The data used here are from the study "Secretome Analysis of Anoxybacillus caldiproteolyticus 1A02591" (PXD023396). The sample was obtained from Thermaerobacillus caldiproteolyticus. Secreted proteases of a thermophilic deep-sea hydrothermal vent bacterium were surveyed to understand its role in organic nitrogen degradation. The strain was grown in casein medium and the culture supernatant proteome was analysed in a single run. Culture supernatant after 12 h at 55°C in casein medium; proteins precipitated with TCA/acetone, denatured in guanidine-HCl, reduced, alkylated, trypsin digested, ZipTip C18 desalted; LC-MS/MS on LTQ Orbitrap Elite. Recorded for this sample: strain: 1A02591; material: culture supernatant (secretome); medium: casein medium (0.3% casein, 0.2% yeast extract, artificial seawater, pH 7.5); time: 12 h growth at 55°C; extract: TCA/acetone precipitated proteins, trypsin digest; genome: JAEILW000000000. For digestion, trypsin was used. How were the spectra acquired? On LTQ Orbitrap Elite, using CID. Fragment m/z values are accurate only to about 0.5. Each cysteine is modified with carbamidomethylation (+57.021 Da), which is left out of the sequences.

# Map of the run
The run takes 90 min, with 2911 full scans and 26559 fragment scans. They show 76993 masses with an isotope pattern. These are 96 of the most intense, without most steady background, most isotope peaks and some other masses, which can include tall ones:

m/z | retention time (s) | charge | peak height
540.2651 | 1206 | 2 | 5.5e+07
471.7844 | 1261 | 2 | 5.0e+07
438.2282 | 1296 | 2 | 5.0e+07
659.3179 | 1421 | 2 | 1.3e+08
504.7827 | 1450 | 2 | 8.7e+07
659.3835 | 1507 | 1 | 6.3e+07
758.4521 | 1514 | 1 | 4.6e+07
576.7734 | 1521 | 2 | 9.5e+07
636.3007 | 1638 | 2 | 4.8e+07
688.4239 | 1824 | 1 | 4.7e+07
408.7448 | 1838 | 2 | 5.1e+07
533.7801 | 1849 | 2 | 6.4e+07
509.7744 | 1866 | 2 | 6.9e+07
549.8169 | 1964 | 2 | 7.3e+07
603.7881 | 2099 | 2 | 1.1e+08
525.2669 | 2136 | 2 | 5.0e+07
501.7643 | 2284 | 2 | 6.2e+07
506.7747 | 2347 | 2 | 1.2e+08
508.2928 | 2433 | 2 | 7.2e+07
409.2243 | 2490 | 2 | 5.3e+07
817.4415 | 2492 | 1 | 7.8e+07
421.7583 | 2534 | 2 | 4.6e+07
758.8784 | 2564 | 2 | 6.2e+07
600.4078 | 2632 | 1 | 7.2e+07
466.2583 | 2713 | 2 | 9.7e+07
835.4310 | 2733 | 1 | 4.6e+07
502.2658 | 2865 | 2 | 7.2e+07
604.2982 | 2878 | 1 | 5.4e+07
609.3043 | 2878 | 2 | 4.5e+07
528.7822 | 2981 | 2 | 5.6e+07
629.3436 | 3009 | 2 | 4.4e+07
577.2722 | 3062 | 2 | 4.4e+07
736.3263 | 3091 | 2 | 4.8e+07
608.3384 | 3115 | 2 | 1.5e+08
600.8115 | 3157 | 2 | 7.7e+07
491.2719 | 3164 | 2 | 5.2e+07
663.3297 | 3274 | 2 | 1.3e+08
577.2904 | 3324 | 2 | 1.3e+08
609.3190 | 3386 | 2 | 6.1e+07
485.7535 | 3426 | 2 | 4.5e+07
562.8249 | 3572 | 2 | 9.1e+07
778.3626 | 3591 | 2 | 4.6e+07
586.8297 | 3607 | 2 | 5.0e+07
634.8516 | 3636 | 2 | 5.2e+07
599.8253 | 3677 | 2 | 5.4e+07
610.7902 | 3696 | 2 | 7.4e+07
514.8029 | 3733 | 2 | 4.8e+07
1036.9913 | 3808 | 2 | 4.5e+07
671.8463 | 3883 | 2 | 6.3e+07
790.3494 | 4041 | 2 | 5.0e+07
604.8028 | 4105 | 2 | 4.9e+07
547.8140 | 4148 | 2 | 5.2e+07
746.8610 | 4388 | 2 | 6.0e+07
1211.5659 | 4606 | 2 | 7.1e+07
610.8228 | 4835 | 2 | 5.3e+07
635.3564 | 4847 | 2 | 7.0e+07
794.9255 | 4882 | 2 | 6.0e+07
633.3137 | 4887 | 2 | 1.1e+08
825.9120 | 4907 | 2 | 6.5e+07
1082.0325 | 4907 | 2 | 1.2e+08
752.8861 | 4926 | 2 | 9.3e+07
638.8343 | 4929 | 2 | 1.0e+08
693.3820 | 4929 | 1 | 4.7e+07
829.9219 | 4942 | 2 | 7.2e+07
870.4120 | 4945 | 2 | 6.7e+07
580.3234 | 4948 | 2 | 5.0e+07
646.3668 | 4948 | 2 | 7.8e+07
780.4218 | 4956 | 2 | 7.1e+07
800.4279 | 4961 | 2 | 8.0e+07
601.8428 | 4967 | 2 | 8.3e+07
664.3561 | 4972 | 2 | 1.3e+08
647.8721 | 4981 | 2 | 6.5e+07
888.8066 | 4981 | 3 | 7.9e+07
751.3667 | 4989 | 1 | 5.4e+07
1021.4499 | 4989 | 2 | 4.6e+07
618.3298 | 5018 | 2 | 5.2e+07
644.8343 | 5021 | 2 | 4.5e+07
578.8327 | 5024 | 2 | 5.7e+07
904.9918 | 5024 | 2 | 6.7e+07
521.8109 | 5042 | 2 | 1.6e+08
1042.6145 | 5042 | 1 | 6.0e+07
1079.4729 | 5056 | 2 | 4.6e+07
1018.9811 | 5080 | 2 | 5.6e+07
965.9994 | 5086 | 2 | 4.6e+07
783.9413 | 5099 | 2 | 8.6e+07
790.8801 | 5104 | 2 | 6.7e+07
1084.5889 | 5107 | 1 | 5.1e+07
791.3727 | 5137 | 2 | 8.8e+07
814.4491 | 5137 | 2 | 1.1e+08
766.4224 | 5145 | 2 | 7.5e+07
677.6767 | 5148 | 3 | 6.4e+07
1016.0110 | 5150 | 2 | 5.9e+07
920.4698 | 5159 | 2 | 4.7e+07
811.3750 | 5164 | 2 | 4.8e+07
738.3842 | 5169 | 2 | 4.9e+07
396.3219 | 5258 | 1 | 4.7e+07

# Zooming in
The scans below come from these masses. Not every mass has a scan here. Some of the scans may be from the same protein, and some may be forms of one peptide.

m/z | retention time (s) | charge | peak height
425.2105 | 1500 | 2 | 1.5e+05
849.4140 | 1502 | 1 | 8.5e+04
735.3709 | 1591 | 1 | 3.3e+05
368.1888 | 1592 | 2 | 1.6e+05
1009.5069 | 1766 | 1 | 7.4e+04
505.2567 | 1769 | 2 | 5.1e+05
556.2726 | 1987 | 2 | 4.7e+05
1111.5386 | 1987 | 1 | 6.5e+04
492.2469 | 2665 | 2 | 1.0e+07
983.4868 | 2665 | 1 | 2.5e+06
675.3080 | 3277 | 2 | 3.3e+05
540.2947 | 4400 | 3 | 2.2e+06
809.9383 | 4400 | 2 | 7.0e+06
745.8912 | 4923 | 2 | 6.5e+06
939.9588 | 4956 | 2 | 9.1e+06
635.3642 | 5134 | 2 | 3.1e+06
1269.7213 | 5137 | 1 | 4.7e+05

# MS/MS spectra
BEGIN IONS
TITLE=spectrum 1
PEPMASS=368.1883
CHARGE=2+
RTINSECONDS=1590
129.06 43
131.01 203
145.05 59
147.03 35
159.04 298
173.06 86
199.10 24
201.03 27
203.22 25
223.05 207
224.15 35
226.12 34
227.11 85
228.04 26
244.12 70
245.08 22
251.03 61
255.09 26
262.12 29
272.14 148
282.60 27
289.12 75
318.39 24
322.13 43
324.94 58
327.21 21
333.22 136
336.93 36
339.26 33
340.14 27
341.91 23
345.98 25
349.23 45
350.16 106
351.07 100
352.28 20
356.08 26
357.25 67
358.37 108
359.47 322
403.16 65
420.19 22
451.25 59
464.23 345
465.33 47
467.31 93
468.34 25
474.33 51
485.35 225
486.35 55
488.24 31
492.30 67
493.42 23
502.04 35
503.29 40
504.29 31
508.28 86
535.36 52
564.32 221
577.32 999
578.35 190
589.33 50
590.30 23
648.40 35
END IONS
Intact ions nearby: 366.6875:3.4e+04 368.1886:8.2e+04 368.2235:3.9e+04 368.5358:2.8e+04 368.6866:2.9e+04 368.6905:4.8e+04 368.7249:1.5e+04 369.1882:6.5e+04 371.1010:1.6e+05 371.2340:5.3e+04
Sequence: SALMADK
Certainty: very strong
Alternatives: -
From: Aminopeptidase (HNR31_001884, A0A7W0C037, Thermaerobacillus caldiproteolyticus)
Peak annotations: 577.32: y5 | 464.23: y4 | 359.47: precursor-H2O^2 | 159.04: b2 | 131.01: a2 | 578.35: y5 M+1 | 272.14: b3 | 333.22: y3 | 403.16: b4 | 474.33: b5 | 589.33: b6 | 465.33: y4 M+1 | 129.06: y1-H2O | 648.40: y6 | 147.03: y1 | 262.12: y2 | 590.30: b6 M+1

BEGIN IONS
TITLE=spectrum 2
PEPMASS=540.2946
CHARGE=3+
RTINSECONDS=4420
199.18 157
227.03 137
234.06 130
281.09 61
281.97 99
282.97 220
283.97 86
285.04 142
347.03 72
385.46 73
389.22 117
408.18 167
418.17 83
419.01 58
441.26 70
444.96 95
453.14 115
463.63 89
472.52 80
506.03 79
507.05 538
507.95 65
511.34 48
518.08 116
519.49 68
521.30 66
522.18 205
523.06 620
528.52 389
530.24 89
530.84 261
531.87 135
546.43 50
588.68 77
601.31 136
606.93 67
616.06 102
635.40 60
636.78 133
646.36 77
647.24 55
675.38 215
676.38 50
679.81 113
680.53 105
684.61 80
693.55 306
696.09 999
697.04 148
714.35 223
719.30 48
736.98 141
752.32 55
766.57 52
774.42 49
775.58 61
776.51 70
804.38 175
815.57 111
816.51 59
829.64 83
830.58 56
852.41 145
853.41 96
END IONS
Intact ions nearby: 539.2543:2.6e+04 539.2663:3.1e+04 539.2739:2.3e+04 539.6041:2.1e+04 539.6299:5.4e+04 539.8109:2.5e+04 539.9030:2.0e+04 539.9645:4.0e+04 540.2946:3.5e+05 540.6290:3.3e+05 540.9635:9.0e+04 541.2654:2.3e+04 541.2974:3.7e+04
Sequence: KIFPDLTEEQAISK
Certainty: very strong
Alternatives: -
From: Aminopeptidase (HNR31_001884, A0A7W0C037, Thermaerobacillus caldiproteolyticus)
Peak annotations: 528.52: b9-H2O^2 | 693.55: b12^2 | 714.35: b6 | 675.38: y6 | 804.38: y7 | 408.18: b7^2 | 736.98: b13^2 or y13-H2O^2 | 601.31: b5 or b10^2 | 636.78: b11^2 | 234.06: y2 | 389.22: b3 | 453.14: y8^2 | 815.57: b7 | 616.06: y11^2 | 418.17: y4 | 816.51: b7 M+1 | 546.43: y5 | 676.38: y6 M+1

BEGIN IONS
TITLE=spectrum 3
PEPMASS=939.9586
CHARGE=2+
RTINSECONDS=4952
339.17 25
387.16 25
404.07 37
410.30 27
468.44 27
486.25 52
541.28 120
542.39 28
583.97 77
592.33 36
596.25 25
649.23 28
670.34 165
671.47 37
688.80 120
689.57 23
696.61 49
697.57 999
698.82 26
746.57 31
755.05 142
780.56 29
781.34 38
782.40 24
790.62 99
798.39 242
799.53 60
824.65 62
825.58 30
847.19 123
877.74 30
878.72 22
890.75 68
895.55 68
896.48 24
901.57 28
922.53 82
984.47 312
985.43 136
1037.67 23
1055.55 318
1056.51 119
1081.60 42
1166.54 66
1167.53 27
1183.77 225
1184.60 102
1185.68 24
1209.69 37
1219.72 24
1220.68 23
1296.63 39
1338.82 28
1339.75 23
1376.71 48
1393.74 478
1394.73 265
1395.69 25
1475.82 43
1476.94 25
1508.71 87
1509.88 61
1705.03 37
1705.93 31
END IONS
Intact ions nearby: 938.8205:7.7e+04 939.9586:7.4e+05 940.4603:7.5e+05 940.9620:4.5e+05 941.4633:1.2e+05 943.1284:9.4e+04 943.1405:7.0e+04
Sequence: VSLADPIQAWQEHNDR
Certainty: very strong
Alternatives: -
From: Aminopeptidase (HNR31_001884, A0A7W0C037, Thermaerobacillus caldiproteolyticus)
Peak annotations: 697.57: y11^2 | 1393.74: y11 | 1055.55: y8 | 984.47: y7 | 1394.73: y11 M+1 | 798.39: y6 | 670.34: y5 | 755.05: y12^2 | 985.43: y7 M+1 | 847.19: y14^2 | 541.28: y4 | 1056.51: y8 M+1 | 790.62: y13^2 | 1508.71: y12 | 895.55: b9 | 1166.54: y9-NH3 | 1509.88: y12 M+1 | 799.53: y6 M+1 | 486.25: b5 | 1376.71: y11-NH3 | 1475.82: b13 | 1081.60: b10 | 1296.63: y10 | 781.34: y6-NH3 | 671.47: y5 M+1 | 1209.69: b11 | 592.33: y9^2 | 542.39: y4 M+1 | 1338.82: b12 | 468.44: b5-H2O | 1167.53: y9-NH3 M+1 | 387.16: y3-NH3 | 1476.94: b13 M+1 | 782.40: y6-NH3 M+1 | 896.48: b9 M+1 | 1339.75: b12 M+1

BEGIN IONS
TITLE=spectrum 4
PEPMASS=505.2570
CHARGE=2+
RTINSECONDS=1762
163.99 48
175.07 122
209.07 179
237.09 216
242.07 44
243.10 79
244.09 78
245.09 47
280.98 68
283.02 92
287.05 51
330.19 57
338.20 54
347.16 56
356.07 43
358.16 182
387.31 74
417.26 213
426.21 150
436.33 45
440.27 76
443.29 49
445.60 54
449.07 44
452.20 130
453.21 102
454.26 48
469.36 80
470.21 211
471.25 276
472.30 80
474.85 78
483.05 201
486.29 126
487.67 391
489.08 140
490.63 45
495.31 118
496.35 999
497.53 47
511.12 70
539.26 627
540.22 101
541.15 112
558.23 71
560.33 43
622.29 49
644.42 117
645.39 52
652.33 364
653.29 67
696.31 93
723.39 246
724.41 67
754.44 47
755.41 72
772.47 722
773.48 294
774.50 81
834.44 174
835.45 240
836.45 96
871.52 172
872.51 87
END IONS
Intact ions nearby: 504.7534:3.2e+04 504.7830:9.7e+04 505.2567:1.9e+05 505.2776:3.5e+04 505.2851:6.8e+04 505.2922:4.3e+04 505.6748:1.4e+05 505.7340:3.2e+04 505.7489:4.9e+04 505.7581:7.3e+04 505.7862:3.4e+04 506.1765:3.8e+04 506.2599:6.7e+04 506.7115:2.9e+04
Sequence: ASQALSNYR
Certainty: very strong
Alternatives: -
From: Aminopeptidase (HNR31_001884, A0A7W0C037, Thermaerobacillus caldiproteolyticus)
Peak annotations: 496.35: precursor-H2O^2 | 539.26: y4 | 652.33: y5 | 471.25: b5 | 723.39: y6 | 835.45: b8 | 358.16: b4 | 834.44: y7-NH3 | 426.21: y7^2 | 452.20: y3 | 175.07: y1 | 836.45: b8 M+1 | 472.30: b5 M+1 | 558.23: b6 | 653.29: y5 M+1 | 724.41: y6 M+1 | 330.19: a4 | 338.20: y2 | 287.05: b3 | 443.29: a5

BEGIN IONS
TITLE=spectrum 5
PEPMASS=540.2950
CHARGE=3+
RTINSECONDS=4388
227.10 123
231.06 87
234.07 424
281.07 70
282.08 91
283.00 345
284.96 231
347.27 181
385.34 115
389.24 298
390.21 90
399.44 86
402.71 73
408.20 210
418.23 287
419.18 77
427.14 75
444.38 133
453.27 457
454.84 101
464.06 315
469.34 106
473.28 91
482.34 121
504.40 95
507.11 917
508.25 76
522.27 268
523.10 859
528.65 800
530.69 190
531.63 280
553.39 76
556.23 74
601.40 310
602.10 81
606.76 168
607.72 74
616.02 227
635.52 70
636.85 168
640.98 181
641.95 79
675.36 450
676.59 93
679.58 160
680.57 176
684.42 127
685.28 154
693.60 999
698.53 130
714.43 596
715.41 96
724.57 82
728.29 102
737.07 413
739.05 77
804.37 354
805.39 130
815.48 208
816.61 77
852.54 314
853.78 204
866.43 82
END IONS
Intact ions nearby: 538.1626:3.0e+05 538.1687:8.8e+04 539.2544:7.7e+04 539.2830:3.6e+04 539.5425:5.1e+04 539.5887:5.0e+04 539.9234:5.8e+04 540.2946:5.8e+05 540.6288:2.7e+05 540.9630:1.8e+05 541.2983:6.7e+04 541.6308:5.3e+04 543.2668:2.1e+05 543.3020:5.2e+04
The same precursor as scan 2. Recurring here: that scan's b11^2, b12^2, y2, y4, y6, y7, y8^2 and y11^2.
Sequence: KIFPDLTEEQAISK
Certainty: very strong
Alternatives: -
From: Aminopeptidase (HNR31_001884, A0A7W0C037, Thermaerobacillus caldiproteolyticus)
Peak annotations: 693.60: b12^2 | 714.43: b6 | 453.27: y8^2 | 675.36: y6 | 234.07: y2 | 737.07: b13^2 | 804.37: y7 | 601.40: b10^2 or b5 | 389.24: b3 | 418.23: y4 | 616.02: y11^2 | 408.20: b7^2 | 815.48: b7 | 347.27: y3 | 636.85: b11^2 | 805.39: y7 M+1 | 684.42: b12-H2O^2 | 715.41: b6 M+1 | 390.21: b3 M+1 | 816.61: b7 M+1 | 419.18: y4 M+1 | 402.71: y7^2

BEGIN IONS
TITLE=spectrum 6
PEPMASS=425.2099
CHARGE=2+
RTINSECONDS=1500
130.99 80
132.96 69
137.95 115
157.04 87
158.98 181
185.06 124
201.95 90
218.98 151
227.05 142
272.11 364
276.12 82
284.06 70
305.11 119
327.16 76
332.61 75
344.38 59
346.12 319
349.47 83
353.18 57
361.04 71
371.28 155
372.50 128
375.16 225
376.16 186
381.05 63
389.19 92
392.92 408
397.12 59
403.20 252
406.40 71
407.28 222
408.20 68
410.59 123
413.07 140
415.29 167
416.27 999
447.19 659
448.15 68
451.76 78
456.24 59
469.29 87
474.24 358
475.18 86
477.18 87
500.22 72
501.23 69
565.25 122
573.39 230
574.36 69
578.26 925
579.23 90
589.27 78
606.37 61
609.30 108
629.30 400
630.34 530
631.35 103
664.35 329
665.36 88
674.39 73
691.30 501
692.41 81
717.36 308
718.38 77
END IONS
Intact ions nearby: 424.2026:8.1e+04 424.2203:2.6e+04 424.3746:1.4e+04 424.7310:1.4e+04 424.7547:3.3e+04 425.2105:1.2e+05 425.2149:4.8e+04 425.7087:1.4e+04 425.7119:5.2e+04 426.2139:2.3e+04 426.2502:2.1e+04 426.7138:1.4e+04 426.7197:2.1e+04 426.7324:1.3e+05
Compared with scan 1, this peptide measures about 114.04 Da heavier. Shared peaks include scan 1's b2, b3, b4, b5 and b6. Moved by the same mass: that scan's y2 to 376.16 (y3 here), y3 to 447.19 (y4 here), y4 to 578.26 (y5 here), y5 to 691.30 (y6 here).
Sequence: SALMADKN
Certainty: very strong
Alternatives: -
From: Aminopeptidase (HNR31_001884, A0A7W0C037, Thermaerobacillus caldiproteolyticus)
Peak annotations: 416.27: precursor-H2O^2 | 578.26: y5 | 447.19: y4 | 691.30: y6 | 272.11: b3 | 474.24: b5 | 346.12: y6^2 | 717.36: b7 | 403.20: b4 | 375.16: a4 | 376.16: y3 | 158.98: b2 | 579.23: y5 M+1 | 475.18: b5 M+1 | 692.41: y6 M+1 | 130.99: a2 | 589.27: b6 | 718.38: b7 M+1 | 674.39: y6-NH3 | 132.96: y1 | 448.15: y4 M+1 | 456.24: b5-H2O

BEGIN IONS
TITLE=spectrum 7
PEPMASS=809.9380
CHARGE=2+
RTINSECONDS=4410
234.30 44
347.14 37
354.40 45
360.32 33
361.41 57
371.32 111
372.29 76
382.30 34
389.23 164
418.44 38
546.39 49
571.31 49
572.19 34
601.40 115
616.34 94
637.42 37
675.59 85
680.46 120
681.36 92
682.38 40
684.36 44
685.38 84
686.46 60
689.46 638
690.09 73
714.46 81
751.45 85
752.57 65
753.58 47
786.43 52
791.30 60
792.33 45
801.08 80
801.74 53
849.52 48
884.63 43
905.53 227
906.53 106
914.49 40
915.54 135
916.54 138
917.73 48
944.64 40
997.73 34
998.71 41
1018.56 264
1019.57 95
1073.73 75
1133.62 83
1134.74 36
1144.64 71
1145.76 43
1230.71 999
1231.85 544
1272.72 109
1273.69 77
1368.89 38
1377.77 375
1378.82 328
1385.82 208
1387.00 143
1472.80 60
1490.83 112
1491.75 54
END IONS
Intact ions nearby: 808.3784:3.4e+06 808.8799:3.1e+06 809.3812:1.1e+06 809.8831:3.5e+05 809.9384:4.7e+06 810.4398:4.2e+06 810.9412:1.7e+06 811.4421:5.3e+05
The same neutral mass as scan 2, at another charge and at about the same time. Shared peaks include that scan's b3, b6, y2, y4, y5 and y6.
Sequence: KIFPDLTEEQAISK
Certainty: very strong
Alternatives: -
From: Aminopeptidase (HNR31_001884, A0A7W0C037, Thermaerobacillus caldiproteolyticus)
Peak annotations: 1230.71: y11 | 689.46: y12^2 | 1231.85: y11 M+1 | 1377.77: y12 | 1378.82: y12 M+1 | 1018.56: y9 | 905.53: y8 | 1385.82: b12 | 389.23: b3 | 1387.00: b12 M+1 | 916.54: a8 | 680.46: y12-H2O^2 | 601.40: b5 | 1490.83: y13 | 371.32: b3-H2O | 1272.72: b11 | 906.53: y8 M+1 | 1019.57: y9 M+1 | 675.59: y6 | 1133.62: y10 | 714.46: b6 | 801.08: precursor-H2O^2 | 1273.69: b11 M+1 | 1073.73: b9 | 361.41: a3 | 1491.75: y13 M+1 | 786.43: y7-H2O | 546.39: y5 | 234.30: y2 | 944.64: b8 | 418.44: y4 | 1368.89: b12-NH3 | 1134.74: y10 M+1

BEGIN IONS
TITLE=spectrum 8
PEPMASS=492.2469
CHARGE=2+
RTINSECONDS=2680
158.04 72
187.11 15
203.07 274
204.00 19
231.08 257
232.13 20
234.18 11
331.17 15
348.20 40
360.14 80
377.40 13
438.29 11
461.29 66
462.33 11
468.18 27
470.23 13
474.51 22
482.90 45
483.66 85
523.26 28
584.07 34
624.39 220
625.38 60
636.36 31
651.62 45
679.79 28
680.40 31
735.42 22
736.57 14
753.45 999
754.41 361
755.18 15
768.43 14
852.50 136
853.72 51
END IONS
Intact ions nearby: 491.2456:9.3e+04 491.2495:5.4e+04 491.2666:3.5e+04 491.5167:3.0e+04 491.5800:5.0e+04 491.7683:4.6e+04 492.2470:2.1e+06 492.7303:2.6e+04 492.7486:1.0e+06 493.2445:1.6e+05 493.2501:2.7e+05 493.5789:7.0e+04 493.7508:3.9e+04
Sequence: MVEYLNSK
Certainty: very strong
Alternatives: -
From: Aminopeptidase (HNR31_001884, A0A7W0C037, Thermaerobacillus caldiproteolyticus)
Peak annotations: 753.45: y6 | 754.41: y6 M+1 | 203.07: a2 | 231.08: b2 | 624.39: y5 | 852.50: y7 | 360.14: b3 | 461.29: y4 | 625.38: y5 M+1 | 348.20: y3 | 636.36: b5 | 523.26: b4 | 735.42: y6-H2O | 234.18: y2 | 462.33: y4 M+1

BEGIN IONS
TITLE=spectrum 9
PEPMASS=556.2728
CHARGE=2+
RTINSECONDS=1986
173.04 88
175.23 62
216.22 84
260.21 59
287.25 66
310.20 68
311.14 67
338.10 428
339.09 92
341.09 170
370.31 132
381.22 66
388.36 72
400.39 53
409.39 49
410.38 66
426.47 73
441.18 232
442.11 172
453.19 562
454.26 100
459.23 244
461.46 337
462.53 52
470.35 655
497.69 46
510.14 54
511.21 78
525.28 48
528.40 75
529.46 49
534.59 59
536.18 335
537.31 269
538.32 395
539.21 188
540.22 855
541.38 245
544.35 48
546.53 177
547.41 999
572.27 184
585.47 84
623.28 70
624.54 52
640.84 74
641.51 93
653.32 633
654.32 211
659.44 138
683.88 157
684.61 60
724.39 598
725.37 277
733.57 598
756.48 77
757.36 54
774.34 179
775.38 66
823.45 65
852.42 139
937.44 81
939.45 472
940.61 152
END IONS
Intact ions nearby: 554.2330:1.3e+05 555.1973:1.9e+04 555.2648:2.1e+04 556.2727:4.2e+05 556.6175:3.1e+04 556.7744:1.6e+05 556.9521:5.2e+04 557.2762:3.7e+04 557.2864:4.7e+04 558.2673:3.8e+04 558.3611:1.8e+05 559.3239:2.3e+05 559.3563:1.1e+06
Against scan 4, this peptide measures about 102.03 Da heavier. The peaks in common include that scan's y1 and y2. Moved by the same mass: scan 4's b8 to 937.44 (b9 here).
Sequence: TASQALSN[Deamidated]YR
Certainty: very strong
Alternatives: -
From: Aminopeptidase (HNR31_001884, A0A7W0C037, Thermaerobacillus caldiproteolyticus)
Peak annotations: 547.41: precursor-H2O^2 | 540.22: y4 | 470.35: y8^2 | 653.32: y5 | 724.39: y6 | 453.19: y3 | 939.45: y8 | 338.10: y2 | 725.37: y6 M+1 | 541.38: y4 M+1 | 459.23: b5 | 441.18: b5-H2O | 654.32: y5 M+1 | 572.27: b6 | 774.34: b8 | 940.61: y8 M+1 | 852.42: y7 | 659.44: b7 | 454.26: y3 M+1 | 173.04: b2 | 937.44: b9 | 756.48: b8-H2O | 775.38: b8 M+1 | 175.23: y1 | 260.21: b3 | 544.35: a6

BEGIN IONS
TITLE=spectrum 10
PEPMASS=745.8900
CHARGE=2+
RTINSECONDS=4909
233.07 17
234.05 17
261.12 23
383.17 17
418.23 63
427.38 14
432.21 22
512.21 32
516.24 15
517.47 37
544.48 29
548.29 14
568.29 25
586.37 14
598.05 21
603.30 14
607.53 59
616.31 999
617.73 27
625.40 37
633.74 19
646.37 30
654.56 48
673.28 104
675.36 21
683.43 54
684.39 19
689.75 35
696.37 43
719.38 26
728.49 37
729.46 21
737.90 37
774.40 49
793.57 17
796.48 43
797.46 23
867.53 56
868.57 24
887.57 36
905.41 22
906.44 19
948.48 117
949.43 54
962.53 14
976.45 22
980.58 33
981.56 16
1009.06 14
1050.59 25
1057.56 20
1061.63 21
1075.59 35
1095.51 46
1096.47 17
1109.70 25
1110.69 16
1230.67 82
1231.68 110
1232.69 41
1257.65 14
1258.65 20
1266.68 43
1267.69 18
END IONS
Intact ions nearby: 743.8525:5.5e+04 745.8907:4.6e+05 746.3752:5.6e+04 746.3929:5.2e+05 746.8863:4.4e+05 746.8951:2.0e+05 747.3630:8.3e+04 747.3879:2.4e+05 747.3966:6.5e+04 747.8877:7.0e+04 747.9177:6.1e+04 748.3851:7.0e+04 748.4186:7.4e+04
Compared with scan 7, this peptide measures about 128.10 Da lighter. Recurring here: scan 7's y4, y6, y8 and y11. Moved by the same mass: that scan's b3 to 261.12 (b2 here), b12 to 1257.65 (b11 here).
Sequence: IFPDLTEEQAISK
Certainty: moderate
Alternatives: -
From: Aminopeptidase (HNR31_001884, A0A7W0C037, Thermaerobacillus caldiproteolyticus), if the peptide is right
Peak annotations: 616.31: y11^2 | 1230.67: y11 | 418.23: y4 | 887.57: y8-H2O | 568.29: b5-H2O | 261.12: b2 | 905.41: y8 | 675.36: y6 | 1257.65: b11

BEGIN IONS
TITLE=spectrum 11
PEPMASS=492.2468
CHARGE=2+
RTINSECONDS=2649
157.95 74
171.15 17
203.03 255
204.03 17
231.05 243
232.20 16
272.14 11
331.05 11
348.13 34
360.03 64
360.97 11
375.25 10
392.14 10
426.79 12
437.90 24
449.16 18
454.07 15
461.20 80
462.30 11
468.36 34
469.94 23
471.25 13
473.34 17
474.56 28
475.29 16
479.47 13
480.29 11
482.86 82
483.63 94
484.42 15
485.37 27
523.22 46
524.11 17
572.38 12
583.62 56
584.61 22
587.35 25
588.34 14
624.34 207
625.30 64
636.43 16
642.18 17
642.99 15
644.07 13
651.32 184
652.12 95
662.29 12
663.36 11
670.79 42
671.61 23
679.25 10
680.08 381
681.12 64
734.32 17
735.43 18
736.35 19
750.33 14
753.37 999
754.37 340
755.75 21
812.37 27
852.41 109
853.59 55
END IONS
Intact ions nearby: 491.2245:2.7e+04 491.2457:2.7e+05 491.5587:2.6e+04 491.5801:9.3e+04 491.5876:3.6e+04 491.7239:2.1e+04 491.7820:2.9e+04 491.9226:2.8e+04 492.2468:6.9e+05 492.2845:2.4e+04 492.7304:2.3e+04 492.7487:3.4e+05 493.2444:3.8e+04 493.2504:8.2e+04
Same precursor as scan 8. The peaks in common include that scan's b2, b3, b4, y3, y4, y5, y6 and y7.
Sequence: MVEYLNSK
Certainty: very strong
Alternatives: -
From: Aminopeptidase (HNR31_001884, A0A7W0C037, Thermaerobacillus caldiproteolyticus)
Peak annotations: 753.37: y6 | 754.37: y6 M+1 | 203.03: a2 | 231.05: b2 | 624.34: y5 | 852.41: y7 | 482.86: precursor-H2O^2 | 461.20: y4 | 625.30: y5 M+1 | 360.03: b3 | 853.59: y7 M+1 | 523.22: b4 | 348.13: y3 | 524.11: b4 M+1 | 360.97: b3 M+1 | 462.30: y4 M+1

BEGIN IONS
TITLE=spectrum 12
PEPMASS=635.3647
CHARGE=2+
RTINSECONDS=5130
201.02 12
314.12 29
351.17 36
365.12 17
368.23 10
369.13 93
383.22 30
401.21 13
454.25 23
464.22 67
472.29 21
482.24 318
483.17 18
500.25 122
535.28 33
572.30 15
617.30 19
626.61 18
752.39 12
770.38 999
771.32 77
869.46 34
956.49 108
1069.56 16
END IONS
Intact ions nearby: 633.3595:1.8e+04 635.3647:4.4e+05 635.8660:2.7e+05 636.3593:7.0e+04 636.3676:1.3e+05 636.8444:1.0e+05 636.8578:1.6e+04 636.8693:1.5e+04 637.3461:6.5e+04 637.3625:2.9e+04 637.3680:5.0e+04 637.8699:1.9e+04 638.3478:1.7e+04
Sequence: SLISVPTPAWAK
Certainty: strong
Alternatives: -
From: Aminopeptidase (HNR31_001884, A0A7W0C037, Thermaerobacillus caldiproteolyticus)
Peak annotations: 770.38: y7 | 482.24: b5-H2O | 500.25: b5 | 956.49: y9 | 771.32: y7 M+1 | 869.46: y8 | 535.28: y10^2 | 383.22: b4-H2O | 314.12: b3 | 472.29: a5 | 483.17: b5-H2O M+1 | 572.30: y5 | 401.21: b4 | 752.39: y7-H2O

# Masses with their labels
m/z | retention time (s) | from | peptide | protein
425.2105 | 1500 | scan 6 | SALMADKN | Aminopeptidase (A0A7W0C037)
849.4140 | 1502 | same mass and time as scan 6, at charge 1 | SALMADKN | Aminopeptidase (A0A7W0C037)
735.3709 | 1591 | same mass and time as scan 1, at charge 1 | SALMADK | Aminopeptidase (A0A7W0C037)
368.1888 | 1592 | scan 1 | SALMADK | Aminopeptidase (A0A7W0C037)
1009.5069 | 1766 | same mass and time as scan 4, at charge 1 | ASQALSNYR | Aminopeptidase (A0A7W0C037)
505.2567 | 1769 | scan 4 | ASQALSNYR | Aminopeptidase (A0A7W0C037)
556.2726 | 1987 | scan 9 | TASQALSN[Deamidated]YR | Aminopeptidase (A0A7W0C037)
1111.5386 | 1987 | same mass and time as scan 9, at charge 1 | TASQALSN[Deamidated]YR | Aminopeptidase (A0A7W0C037)
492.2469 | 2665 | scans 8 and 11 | MVEYLNSK | Aminopeptidase (A0A7W0C037)
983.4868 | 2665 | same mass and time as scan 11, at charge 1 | MVEYLNSK | Aminopeptidase (A0A7W0C037)
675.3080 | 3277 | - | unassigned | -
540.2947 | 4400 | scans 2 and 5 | KIFPDLTEEQAISK | Aminopeptidase (A0A7W0C037)
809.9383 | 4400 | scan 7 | KIFPDLTEEQAISK | Aminopeptidase (A0A7W0C037)
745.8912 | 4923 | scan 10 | IFPDLTEEQAISK (uncertain) | Aminopeptidase (A0A7W0C037), if the peptide is right
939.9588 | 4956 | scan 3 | VSLADPIQAWQEHNDR | Aminopeptidase (A0A7W0C037)
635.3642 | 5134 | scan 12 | SLISVPTPAWAK | Aminopeptidase (A0A7W0C037)
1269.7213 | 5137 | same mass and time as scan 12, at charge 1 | SLISVPTPAWAK | Aminopeptidase (A0A7W0C037)

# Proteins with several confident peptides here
- Scans 1, 2, 3, 4, 5, 6, 7, 8, 9, 11 and 12: 8 peptides of Aminopeptidase (HNR31_001884, A0A7W0C037, Thermaerobacillus caldiproteolyticus). These scans cover residues 123-140, 143-168, 179-194 and 198-205 of its 413 residues. Scan 10 may belong here too.